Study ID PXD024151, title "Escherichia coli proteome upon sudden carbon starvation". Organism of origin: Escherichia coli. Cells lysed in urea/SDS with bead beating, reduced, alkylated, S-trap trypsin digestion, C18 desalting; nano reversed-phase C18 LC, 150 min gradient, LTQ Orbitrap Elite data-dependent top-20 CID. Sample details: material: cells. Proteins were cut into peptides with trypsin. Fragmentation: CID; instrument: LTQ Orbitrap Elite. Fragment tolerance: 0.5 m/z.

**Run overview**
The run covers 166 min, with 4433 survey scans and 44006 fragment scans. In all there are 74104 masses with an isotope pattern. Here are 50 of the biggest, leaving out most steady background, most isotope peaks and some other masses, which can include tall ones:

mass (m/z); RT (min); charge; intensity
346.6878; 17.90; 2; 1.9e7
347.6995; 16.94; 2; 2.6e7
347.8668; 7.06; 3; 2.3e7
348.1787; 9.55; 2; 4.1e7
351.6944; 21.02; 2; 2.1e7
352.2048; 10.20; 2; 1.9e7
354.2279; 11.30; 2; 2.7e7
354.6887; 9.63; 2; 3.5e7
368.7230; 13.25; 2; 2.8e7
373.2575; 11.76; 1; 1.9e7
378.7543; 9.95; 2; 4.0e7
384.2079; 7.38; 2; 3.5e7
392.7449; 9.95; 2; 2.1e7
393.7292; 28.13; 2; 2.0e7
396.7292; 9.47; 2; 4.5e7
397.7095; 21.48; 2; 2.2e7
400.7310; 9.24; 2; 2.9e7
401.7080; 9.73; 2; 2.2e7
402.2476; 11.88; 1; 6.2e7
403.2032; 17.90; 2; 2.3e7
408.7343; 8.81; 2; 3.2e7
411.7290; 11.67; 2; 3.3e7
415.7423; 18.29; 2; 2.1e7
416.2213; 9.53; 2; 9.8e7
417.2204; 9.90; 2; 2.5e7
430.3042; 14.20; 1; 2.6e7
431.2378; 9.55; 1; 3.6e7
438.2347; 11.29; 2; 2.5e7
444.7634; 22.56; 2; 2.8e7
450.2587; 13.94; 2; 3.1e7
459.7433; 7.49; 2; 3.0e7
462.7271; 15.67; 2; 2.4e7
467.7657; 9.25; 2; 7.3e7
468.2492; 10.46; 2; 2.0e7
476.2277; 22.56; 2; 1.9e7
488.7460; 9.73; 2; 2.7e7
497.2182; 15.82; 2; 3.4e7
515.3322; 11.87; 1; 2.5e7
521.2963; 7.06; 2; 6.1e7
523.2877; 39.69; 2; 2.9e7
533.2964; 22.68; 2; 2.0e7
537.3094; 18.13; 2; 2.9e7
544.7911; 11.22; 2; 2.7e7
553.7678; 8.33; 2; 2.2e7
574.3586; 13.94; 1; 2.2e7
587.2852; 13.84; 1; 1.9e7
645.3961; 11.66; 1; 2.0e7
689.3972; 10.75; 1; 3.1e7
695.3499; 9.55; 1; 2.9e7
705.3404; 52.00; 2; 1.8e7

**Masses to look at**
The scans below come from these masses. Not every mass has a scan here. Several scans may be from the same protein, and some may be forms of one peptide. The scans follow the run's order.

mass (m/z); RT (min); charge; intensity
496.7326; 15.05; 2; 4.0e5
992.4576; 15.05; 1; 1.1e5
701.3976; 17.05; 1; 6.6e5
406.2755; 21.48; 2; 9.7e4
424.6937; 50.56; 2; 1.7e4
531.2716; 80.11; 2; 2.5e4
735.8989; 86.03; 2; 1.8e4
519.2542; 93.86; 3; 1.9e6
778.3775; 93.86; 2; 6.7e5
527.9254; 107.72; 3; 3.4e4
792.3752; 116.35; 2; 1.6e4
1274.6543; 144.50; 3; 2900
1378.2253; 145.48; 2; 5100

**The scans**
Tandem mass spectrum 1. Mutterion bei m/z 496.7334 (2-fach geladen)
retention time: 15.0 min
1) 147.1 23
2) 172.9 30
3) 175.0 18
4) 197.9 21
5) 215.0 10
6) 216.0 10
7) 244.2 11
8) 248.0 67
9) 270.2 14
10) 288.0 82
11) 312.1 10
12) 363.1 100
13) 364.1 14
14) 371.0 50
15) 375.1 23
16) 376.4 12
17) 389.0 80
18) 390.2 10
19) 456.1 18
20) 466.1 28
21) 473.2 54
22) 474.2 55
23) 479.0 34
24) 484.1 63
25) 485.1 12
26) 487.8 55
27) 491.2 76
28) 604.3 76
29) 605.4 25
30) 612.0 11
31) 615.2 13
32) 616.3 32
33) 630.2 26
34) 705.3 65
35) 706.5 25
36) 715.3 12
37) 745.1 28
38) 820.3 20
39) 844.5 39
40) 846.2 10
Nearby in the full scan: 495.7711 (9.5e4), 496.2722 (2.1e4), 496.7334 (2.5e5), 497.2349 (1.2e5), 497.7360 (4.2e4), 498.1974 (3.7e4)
Peptide call: DGDTIQDTK (firm, 99%)
Fragment annotation:
1) 147.1 23 <y1>
2) 172.9 30 <b2>
3) 175.0 18 <none>
4) 197.9 21 <none>
5) 215.0 10 <none>
6) 216.0 10 <none>
7) 244.2 11 <none>
8) 248.0 67 <y2>
9) 270.2 14 <none>
10) 288.0 82 <b3>
11) 312.1 10 <none>
12) 363.1 100 <y3>
13) 364.1 14 <y3+i>
14) 371.0 50 <b4-H2O>
15) 375.1 23 <none>
16) 376.4 12 <none>
17) 389.0 80 <b4>
18) 390.2 10 <b4+i>
19) 456.1 18 <none>
20) 466.1 28 <none>
21) 473.2 54 <none>
22) 474.2 55 <none>
23) 479.0 34 <none>
24) 484.1 63 <b5-H2O>
25) 485.1 12 <b5-H2O+i>
26) 487.8 55 <precursor-H2O^2>
27) 491.2 76 <y4>
28) 604.3 76 <y5>
29) 605.4 25 <y5+i>
30) 612.0 11 <none>
31) 615.2 13 <none>
32) 616.3 32 <none>
33) 630.2 26 <b6>
34) 705.3 65 <y6>
35) 706.5 25 <none>
36) 715.3 12 <none>
37) 745.1 28 <b7>
38) 820.3 20 <y7>
39) 844.5 39 <none>
40) 846.2 10 <b8>

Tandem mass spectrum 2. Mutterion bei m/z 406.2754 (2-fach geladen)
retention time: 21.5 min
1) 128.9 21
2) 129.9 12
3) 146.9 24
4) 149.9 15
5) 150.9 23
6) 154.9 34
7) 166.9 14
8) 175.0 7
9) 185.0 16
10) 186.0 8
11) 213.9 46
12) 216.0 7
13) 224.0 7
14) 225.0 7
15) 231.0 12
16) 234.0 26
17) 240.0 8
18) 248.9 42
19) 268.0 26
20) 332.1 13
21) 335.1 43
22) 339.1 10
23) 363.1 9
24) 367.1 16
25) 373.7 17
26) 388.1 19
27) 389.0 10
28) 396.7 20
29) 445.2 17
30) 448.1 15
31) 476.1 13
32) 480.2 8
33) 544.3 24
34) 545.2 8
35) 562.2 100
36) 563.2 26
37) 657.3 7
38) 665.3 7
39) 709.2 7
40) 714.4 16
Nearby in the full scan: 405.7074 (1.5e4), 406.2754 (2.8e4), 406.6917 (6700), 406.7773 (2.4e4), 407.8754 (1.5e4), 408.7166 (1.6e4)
Peptide call: PGIVIGKK (firm, 99%)
Fragment annotation:
1) 128.9 21 <y1-H2O>
2) 129.9 12 <none>
3) 146.9 24 <y1>
4) 149.9 15 <none>
5) 150.9 23 <none>
6) 154.9 34 <b2>
7) 166.9 14 <none>
8) 175.0 7 <none>
9) 185.0 16 <none>
10) 186.0 8 <none>
11) 213.9 46 <none>
12) 216.0 7 <none>
13) 224.0 7 <none>
14) 225.0 7 <none>
15) 231.0 12 <none>
16) 234.0 26 <none>
17) 240.0 8 <a3>
18) 248.9 42 <none>
19) 268.0 26 <b3>
20) 332.1 13 <y3>
21) 335.1 43 <none>
22) 339.1 10 <a4>
23) 363.1 9 <none>
24) 367.1 16 <b4>
25) 373.7 17 <none>
26) 388.1 19 <none>
27) 389.0 10 <none>
28) 396.7 20 <none>
29) 445.2 17 <y4>
30) 448.1 15 <none>
31) 476.1 13 <none>
32) 480.2 8 <b5>
33) 544.3 24 <y5>
34) 545.2 8 <y5+i>
35) 562.2 100 <none>
36) 563.2 26 <none>
37) 657.3 7 <y6>
38) 665.3 7 <b7>
39) 709.2 7 <none>
40) 714.4 16 <y7>

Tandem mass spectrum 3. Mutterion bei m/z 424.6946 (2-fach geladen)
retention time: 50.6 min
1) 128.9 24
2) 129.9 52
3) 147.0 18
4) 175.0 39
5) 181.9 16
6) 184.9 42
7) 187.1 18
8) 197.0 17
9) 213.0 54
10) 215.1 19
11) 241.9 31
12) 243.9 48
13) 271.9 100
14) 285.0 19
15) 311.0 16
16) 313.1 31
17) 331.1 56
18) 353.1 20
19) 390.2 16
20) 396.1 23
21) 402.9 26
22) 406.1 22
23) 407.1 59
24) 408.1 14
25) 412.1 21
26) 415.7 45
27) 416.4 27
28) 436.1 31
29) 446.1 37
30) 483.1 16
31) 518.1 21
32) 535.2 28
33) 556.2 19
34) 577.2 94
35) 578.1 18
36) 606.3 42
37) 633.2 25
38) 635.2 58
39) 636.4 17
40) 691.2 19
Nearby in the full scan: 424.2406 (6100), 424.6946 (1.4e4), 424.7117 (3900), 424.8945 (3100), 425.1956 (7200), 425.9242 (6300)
Peptide call: ENSDDIR (fair, 80%)
Fragment annotation:
1) 128.9 24 <none>
2) 129.9 52 <none>
3) 147.0 18 <none>
4) 175.0 39 <y1>
5) 181.9 16 <none>
6) 184.9 42 <none>
7) 187.1 18 <none>
8) 197.0 17 <none>
9) 213.0 54 <none>
10) 215.1 19 <none>
11) 241.9 31 <none>
12) 243.9 48 <b2>
13) 271.9 100 <none>
14) 285.0 19 <none>
15) 311.0 16 <none>
16) 313.1 31 <b3-H2O>
17) 331.1 56 <b3>
18) 353.1 20 <none>
19) 390.2 16 <none>
20) 396.1 23 <none>
21) 402.9 26 <y3>
22) 406.1 22 <none>
23) 407.1 59 <none>
24) 408.1 14 <none>
25) 412.1 21 <none>
26) 415.7 45 <precursor-H2O^2>
27) 416.4 27 <none>
28) 436.1 31 <none>
29) 446.1 37 <b4>
30) 483.1 16 <none>
31) 518.1 21 <y4>
32) 535.2 28 <none>
33) 556.2 19 <none>
34) 577.2 94 <none>
35) 578.1 18 <none>
36) 606.3 42 <none>
37) 633.2 25 <none>
38) 635.2 58 <none>
39) 636.4 17 <none>
40) 691.2 19 <none>

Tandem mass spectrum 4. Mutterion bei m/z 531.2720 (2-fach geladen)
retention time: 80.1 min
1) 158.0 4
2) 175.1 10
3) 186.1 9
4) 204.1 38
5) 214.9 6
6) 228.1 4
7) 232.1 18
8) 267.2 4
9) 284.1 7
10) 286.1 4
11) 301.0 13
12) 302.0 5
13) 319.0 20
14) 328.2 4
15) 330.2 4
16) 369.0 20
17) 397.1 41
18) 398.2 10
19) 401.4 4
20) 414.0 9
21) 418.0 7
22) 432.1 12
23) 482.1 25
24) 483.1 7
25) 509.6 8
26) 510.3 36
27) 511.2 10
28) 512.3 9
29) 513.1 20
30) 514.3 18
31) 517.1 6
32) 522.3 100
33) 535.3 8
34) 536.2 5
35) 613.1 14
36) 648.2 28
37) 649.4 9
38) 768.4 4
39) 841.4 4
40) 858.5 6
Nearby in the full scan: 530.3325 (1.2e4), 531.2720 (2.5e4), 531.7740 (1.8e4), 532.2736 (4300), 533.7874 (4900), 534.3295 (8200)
Peptide call: QGDLICLDGK (firm, 99%)
Fragment annotation:
1) 158.0 4 <a2>
2) 175.1 10 <none>
3) 186.1 9 <b2 or y2-H2O>
4) 204.1 38 <y2>
5) 214.9 6 <none>
6) 228.1 4 <none>
7) 232.1 18 <none>
8) 267.2 4 <none>
9) 284.1 7 <b3-NH3>
10) 286.1 4 <none>
11) 301.0 13 <b3>
12) 302.0 5 <none>
13) 319.0 20 <y3>
14) 328.2 4 <none>
15) 330.2 4 <none>
16) 369.0 20 <none>
17) 397.1 41 <b4-NH3>
18) 398.2 10 <b4-NH3+i>
19) 401.4 4 <none>
20) 414.0 9 <b4>
21) 418.0 7 <none>
22) 432.1 12 <y4>
23) 482.1 25 <none>
24) 483.1 7 <none>
25) 509.6 8 <none>
26) 510.3 36 <none>
27) 511.2 10 <none>
28) 512.3 9 <none>
29) 513.1 20 <none>
30) 514.3 18 <none>
31) 517.1 6 <y5-H2O>
32) 522.3 100 <precursor-H2O^2>
33) 535.3 8 <y5>
34) 536.2 5 <none>
35) 613.1 14 <b6-NH3>
36) 648.2 28 <y6>
37) 649.4 9 <y6+i>
38) 768.4 4 <none>
39) 841.4 4 <b8-NH3>
40) 858.5 6 <none>

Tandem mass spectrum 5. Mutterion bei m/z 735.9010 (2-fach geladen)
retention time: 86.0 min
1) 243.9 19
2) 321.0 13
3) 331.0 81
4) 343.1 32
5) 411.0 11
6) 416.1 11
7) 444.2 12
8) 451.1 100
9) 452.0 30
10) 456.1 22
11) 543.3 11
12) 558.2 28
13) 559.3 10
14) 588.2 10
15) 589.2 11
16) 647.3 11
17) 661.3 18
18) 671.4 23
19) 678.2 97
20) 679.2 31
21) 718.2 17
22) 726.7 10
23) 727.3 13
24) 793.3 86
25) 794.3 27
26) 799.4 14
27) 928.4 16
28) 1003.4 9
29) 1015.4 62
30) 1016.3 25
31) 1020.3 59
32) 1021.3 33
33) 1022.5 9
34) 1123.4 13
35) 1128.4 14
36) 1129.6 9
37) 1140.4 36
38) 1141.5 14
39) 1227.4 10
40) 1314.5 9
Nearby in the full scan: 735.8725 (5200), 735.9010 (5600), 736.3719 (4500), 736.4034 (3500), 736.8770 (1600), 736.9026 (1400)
Peptide call: VNEISEQLNLSPK (firm, 99%)
Fragment annotation:
1) 243.9 19 <y2>
2) 321.0 13 <none>
3) 331.0 81 <y3>
4) 343.1 32 <b3>
5) 411.0 11 <none>
6) 416.1 11 <none>
7) 444.2 12 <y4>
8) 451.1 100 <none>
9) 452.0 30 <none>
10) 456.1 22 <b4>
11) 543.3 11 <b5>
12) 558.2 28 <y5>
13) 559.3 10 <y5+i>
14) 588.2 10 <none>
15) 589.2 11 <none>
16) 647.3 11 <none>
17) 661.3 18 <none>
18) 671.4 23 <y6>
19) 678.2 97 <none>
20) 679.2 31 <none>
21) 718.2 17 <none>
22) 726.7 10 <precursor-H2O^2>
23) 727.3 13 <none>
24) 793.3 86 <none>
25) 794.3 27 <none>
26) 799.4 14 <y7>
27) 928.4 16 <y8>
28) 1003.4 9 <none>
29) 1015.4 62 <y9>
30) 1016.3 25 <y9+i>
31) 1020.3 59 <none>
32) 1021.3 33 <none>
33) 1022.5 9 <none>
34) 1123.4 13 <b10-NH3>
35) 1128.4 14 <y10>
36) 1129.6 9 <none>
37) 1140.4 36 <b10>
38) 1141.5 14 <b10+i>
39) 1227.4 10 <b11>
40) 1314.5 9 <none>

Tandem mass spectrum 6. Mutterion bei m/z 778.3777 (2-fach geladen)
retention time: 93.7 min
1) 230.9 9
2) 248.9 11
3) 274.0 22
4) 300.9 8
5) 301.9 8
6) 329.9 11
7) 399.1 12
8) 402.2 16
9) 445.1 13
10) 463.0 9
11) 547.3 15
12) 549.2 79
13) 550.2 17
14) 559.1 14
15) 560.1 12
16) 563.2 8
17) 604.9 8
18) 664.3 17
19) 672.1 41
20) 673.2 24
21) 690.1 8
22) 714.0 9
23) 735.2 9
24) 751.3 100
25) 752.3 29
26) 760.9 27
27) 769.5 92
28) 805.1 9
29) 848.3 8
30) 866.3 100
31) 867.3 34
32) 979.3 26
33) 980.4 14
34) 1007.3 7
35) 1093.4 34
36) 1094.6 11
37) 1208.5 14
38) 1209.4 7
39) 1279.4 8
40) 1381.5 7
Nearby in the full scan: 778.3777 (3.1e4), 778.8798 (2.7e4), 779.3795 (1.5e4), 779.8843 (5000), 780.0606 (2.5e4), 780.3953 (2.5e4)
Peptide call: EFADNLDSDFKVR (firm, 99%)
Fragment annotation:
1) 230.9 9 <none>
2) 248.9 11 <a2>
3) 274.0 22 <y2>
4) 300.9 8 <none>
5) 301.9 8 <none>
6) 329.9 11 <b3-H2O>
7) 399.1 12 <none>
8) 402.2 16 <y3>
9) 445.1 13 <b4-H2O>
10) 463.0 9 <b4>
11) 547.3 15 <y9^2>
12) 549.2 79 <y4>
13) 550.2 17 <y4+i>
14) 559.1 14 <b5-H2O>
15) 560.1 12 <none>
16) 563.2 8 <none>
17) 604.9 8 <y10^2>
18) 664.3 17 <y5>
19) 672.1 41 <b6-H2O>
20) 673.2 24 <none>
21) 690.1 8 <b6>
22) 714.0 9 <y12^2>
23) 735.2 9 <none>
24) 751.3 100 <y6>
25) 752.3 29 <y6+i>
26) 760.9 27 <none>
27) 769.5 92 <precursor-H2O^2>
28) 805.1 9 <b7>
29) 848.3 8 <y7-H2O>
30) 866.3 100 <y7>
31) 867.3 34 <y7+i>
32) 979.3 26 <y8>
33) 980.4 14 <y8+i>
34) 1007.3 7 <b9>
35) 1093.4 34 <y9>
36) 1094.6 11 <y9+i>
37) 1208.5 14 <y10>
38) 1209.4 7 <y10+i>
39) 1279.4 8 <y11>
40) 1381.5 7 <b12>

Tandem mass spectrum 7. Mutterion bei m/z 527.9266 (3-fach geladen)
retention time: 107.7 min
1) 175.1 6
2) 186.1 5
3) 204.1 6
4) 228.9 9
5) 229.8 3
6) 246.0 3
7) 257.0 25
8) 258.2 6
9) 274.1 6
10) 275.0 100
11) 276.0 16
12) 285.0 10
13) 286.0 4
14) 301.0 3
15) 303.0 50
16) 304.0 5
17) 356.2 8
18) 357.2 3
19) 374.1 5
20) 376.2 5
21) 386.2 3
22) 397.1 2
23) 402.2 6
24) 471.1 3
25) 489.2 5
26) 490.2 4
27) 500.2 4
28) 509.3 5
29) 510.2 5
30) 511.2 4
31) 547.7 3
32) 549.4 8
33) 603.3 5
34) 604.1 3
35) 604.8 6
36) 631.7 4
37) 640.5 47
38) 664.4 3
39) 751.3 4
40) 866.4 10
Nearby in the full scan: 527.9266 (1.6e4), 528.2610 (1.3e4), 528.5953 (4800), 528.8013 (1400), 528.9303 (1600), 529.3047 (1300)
Compared with scan 6, the neutral mass is about 26.02 Da heavier. Recurring here: scan 6's y2, y3, y4, y5, y6, y7 and y10^2. Shifted by that mass: scan 6's b4 to 489.2.
Peptide call: [+26.0157]-EFADNLDSDFKVR (good, 85%)
Fragment annotation:
1) 175.1 6 <y1>
2) 186.1 5 <none>
3) 204.1 6 <none>
4) 228.9 9 <none>
5) 229.8 3 <none>
6) 246.0 3 <none>
7) 257.0 25 <y2-NH3>
8) 258.2 6 <none>
9) 274.1 6 <y2>
10) 275.0 100 <a2>
11) 276.0 16 <none>
12) 285.0 10 <b2-H2O>
13) 286.0 4 <none>
14) 301.0 3 <none>
15) 303.0 50 <b2>
16) 304.0 5 <none>
17) 356.2 8 <b3-H2O>
18) 357.2 3 <none>
19) 374.1 5 <b3>
20) 376.2 5 <y6^2>
21) 386.2 3 <none>
22) 397.1 2 <none>
23) 402.2 6 <y3>
24) 471.1 3 <b4-H2O>
25) 489.2 5 <b4>
26) 490.2 4 <none>
27) 500.2 4 <none>
28) 509.3 5 <none>
29) 510.2 5 <none>
30) 511.2 4 <none>
31) 547.7 3 <none>
32) 549.4 8 <y4>
33) 603.3 5 <b5>
34) 604.1 3 <none>
35) 604.8 6 <y10^2>
36) 631.7 4 <none>
37) 640.5 47 <y11^2>
38) 664.4 3 <y5>
39) 751.3 4 <y6>
40) 866.4 10 <y7>

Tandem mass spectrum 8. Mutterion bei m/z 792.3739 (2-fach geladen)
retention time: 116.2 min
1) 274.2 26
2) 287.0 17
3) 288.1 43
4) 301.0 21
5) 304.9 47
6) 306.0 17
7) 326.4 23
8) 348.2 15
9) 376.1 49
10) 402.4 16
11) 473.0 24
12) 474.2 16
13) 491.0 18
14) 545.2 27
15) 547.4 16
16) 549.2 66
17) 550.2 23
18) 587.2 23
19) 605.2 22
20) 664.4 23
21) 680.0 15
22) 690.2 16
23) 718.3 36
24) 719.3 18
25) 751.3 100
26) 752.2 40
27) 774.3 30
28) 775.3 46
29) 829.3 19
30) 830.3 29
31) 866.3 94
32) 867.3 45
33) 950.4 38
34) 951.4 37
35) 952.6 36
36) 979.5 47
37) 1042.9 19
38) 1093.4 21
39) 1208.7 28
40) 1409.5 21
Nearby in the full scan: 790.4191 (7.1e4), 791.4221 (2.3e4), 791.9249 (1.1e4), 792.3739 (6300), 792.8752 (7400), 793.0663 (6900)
Compared with scan 6, the neutral mass is about 27.99 Da heavier. Recurring here: scan 6's y4, y5, y6, y7, y8, y9, y9^2 and y10. Moved by the same mass: scan 6's b4 to 491.0, b6 to 718.3, b12 to 1409.5.
Peptide call: [+27.9949]-EFADNLDSDFKVR (good, 90%)
Fragment annotation:
1) 274.2 26 <y2>
2) 287.0 17 <b2-H2O>
3) 288.1 43 <none>
4) 301.0 21 <none>
5) 304.9 47 <b2>
6) 306.0 17 <none>
7) 326.4 23 <none>
8) 348.2 15 <a3>
9) 376.1 49 <b3>
10) 402.4 16 <y3>
11) 473.0 24 <b4-H2O>
12) 474.2 16 <none>
13) 491.0 18 <b4>
14) 545.2 27 <none>
15) 547.4 16 <y9^2>
16) 549.2 66 <y4>
17) 550.2 23 <y4+i>
18) 587.2 23 <b5-H2O>
19) 605.2 22 <b5>
20) 664.4 23 <y5>
21) 680.0 15 <none>
22) 690.2 16 <a6>
23) 718.3 36 <b6>
24) 719.3 18 <b6+i>
25) 751.3 100 <y6>
26) 752.2 40 <y6+i>
27) 774.3 30 <none>
28) 775.3 46 <none>
29) 829.3 19 <none>
30) 830.3 29 <none>
31) 866.3 94 <y7>
32) 867.3 45 <y7+i>
33) 950.4 38 <none>
34) 951.4 37 <none>
35) 952.6 36 <none>
36) 979.5 47 <y8>
37) 1042.9 19 <none>
38) 1093.4 21 <y9>
39) 1208.7 28 <y10>
40) 1409.5 21 <b12>

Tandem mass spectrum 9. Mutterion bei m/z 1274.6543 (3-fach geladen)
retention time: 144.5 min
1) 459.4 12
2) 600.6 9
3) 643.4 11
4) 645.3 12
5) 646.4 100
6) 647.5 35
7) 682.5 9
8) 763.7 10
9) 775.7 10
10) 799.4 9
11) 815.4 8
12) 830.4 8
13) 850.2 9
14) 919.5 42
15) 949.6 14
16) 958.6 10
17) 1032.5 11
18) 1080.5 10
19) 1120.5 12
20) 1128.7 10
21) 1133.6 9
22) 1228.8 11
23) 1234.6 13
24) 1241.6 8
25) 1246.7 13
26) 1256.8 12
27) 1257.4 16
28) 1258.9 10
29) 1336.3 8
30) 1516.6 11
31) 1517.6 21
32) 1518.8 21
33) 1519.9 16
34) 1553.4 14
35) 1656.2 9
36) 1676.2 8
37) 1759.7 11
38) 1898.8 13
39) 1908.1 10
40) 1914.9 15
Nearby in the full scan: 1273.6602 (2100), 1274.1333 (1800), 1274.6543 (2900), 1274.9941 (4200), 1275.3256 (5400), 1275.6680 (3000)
Peptide call: TSGLLGEQYLALNVGFEDPELGTAILKDGDTIQDTK (good, 90%)
Fragment annotation:
1) 459.4 12 <none>
2) 600.6 9 <none>
3) 643.4 11 <none>
4) 645.3 12 <none>
5) 646.4 100 <none>
6) 647.5 35 <none>
7) 682.5 9 <none>
8) 763.7 10 <none>
9) 775.7 10 <none>
10) 799.4 9 <none>
11) 815.4 8 <none>
12) 830.4 8 <none>
13) 850.2 9 <none>
14) 919.5 42 <none>
15) 949.6 14 <b9 or y18-NH3^2>
16) 958.6 10 <none>
17) 1032.5 11 <none>
18) 1080.5 10 <y20^2>
19) 1120.5 12 <y10>
20) 1128.7 10 <none>
21) 1133.6 9 <b11>
22) 1228.8 11 <none>
23) 1234.6 13 <none>
24) 1241.6 8 <none>
25) 1246.7 13 <b12>
26) 1256.8 12 <none>
27) 1257.4 16 <none>
28) 1258.9 10 <none>
29) 1336.3 8 <y25-H2O^2>
30) 1516.6 11 <b15>
31) 1517.6 21 <none>
32) 1518.8 21 <none>
33) 1519.9 16 <none>
34) 1553.4 14 <none>
35) 1656.2 9 <none>
36) 1676.2 8 <y31^2>
37) 1759.7 11 <none>
38) 1898.8 13 <none>
39) 1908.1 10 <b18>
40) 1914.9 15 <y18>

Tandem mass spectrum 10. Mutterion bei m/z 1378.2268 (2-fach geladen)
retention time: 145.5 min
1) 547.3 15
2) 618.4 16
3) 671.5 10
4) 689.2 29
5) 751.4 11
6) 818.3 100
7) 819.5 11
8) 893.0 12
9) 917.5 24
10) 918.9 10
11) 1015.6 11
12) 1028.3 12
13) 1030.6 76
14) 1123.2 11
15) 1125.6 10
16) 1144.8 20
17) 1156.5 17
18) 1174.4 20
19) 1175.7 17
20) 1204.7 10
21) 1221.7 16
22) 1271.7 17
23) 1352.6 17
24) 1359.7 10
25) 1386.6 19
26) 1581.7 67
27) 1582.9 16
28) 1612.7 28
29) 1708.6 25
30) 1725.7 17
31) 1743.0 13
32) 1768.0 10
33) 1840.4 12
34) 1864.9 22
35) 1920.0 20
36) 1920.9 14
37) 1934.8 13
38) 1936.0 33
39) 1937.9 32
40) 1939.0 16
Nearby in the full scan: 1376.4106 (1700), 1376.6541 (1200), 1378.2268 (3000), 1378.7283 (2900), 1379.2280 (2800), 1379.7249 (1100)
Peptide call: LVTYQTDAN[-17.0265]GQPVNQILVEAATDIAK (speculative, 25%); else LVTYQTDANGQ[-17.0265]PVNQILVEAATDIAK (speculative, 10%)
Fragment annotation (best match):
1) 547.3 15 <y5>
2) 618.4 16 <y6>
3) 671.5 10 <none>
4) 689.2 29 <b6-NH3 or y7>
5) 751.4 11 <none>
6) 818.3 100 <y8>
7) 819.5 11 <y8+i>
8) 893.0 12 <none>
9) 917.5 24 <y9>
10) 918.9 10 <none>
11) 1015.6 11 <none>
12) 1028.3 12 <none>
13) 1030.6 76 <y10>
14) 1123.2 11 <none>
15) 1125.6 10 <y11-H2O>
16) 1144.8 20 <none>
17) 1156.5 17 <b11-H2O>
18) 1174.4 20 <b11>
19) 1175.7 17 <none>
20) 1204.7 10 <none>
21) 1221.7 16 <y23^2>
22) 1271.7 17 <y12>
23) 1352.6 17 <b13-H2O>
24) 1359.7 10 <none>
25) 1386.6 19 <none>
26) 1581.7 67 <y15>
27) 1582.9 16 <y15+i>
28) 1612.7 28 <b15>
29) 1708.6 25 <none>
30) 1725.7 17 <b16>
31) 1743.0 13 <none>
32) 1768.0 10 <none>
33) 1840.4 12 <none>
34) 1864.9 22 <none>
35) 1920.0 20 <b18-H2O>
36) 1920.9 14 <none>
37) 1934.8 13 <y19>
38) 1936.0 33 <none>
39) 1937.9 32 <b18>
40) 1939.0 16 <b18+i>

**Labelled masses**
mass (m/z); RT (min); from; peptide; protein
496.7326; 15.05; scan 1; DGDTIQDTK; mlaD
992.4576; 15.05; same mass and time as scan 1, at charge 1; DGDTIQDTK; mlaD
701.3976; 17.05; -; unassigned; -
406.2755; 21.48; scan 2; PGIVIGKK; rpsC
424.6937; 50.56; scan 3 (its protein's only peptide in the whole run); ENSDDIR (uncertain); Transcriptional regulator of sorbose uptake and utilization genes (Q8X5Y3), if the peptide is right (rests on one peptide)
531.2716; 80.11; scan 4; QGDLICLDGK; sucC
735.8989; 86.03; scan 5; VNEISEQLNLSPK; uvrY
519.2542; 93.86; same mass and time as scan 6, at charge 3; EFADNLDSDFKVR; rpsC
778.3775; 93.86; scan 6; EFADNLDSDFKVR; rpsC
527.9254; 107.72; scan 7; [+26.0157]-EFADNLDSDFKVR; rpsC
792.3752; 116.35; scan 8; [+27.9949]-EFADNLDSDFKVR; rpsC
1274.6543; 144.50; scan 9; TSGLLGEQYLALNVGFEDPELGTAILKDGDTIQDTK; mlaD
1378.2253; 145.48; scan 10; LVTYQTDAN[-17.0265]GQPVNQILVEAATDIAK (only a guess); sucC, if the peptide is right

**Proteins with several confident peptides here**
- Scans 1 and 9: 2 peptides of Intermembrane phospholipid transport system binding protein MlaD (mlaD, P64605). These scans cover residues 103-138 of its 183 residues.
- Scans 2, 6, 7 and 8: 2 peptides of Small ribosomal subunit protein uS3 (rpsC, P0A7V5). These scans cover residues 28-40 and 73-80 of its 233 residues.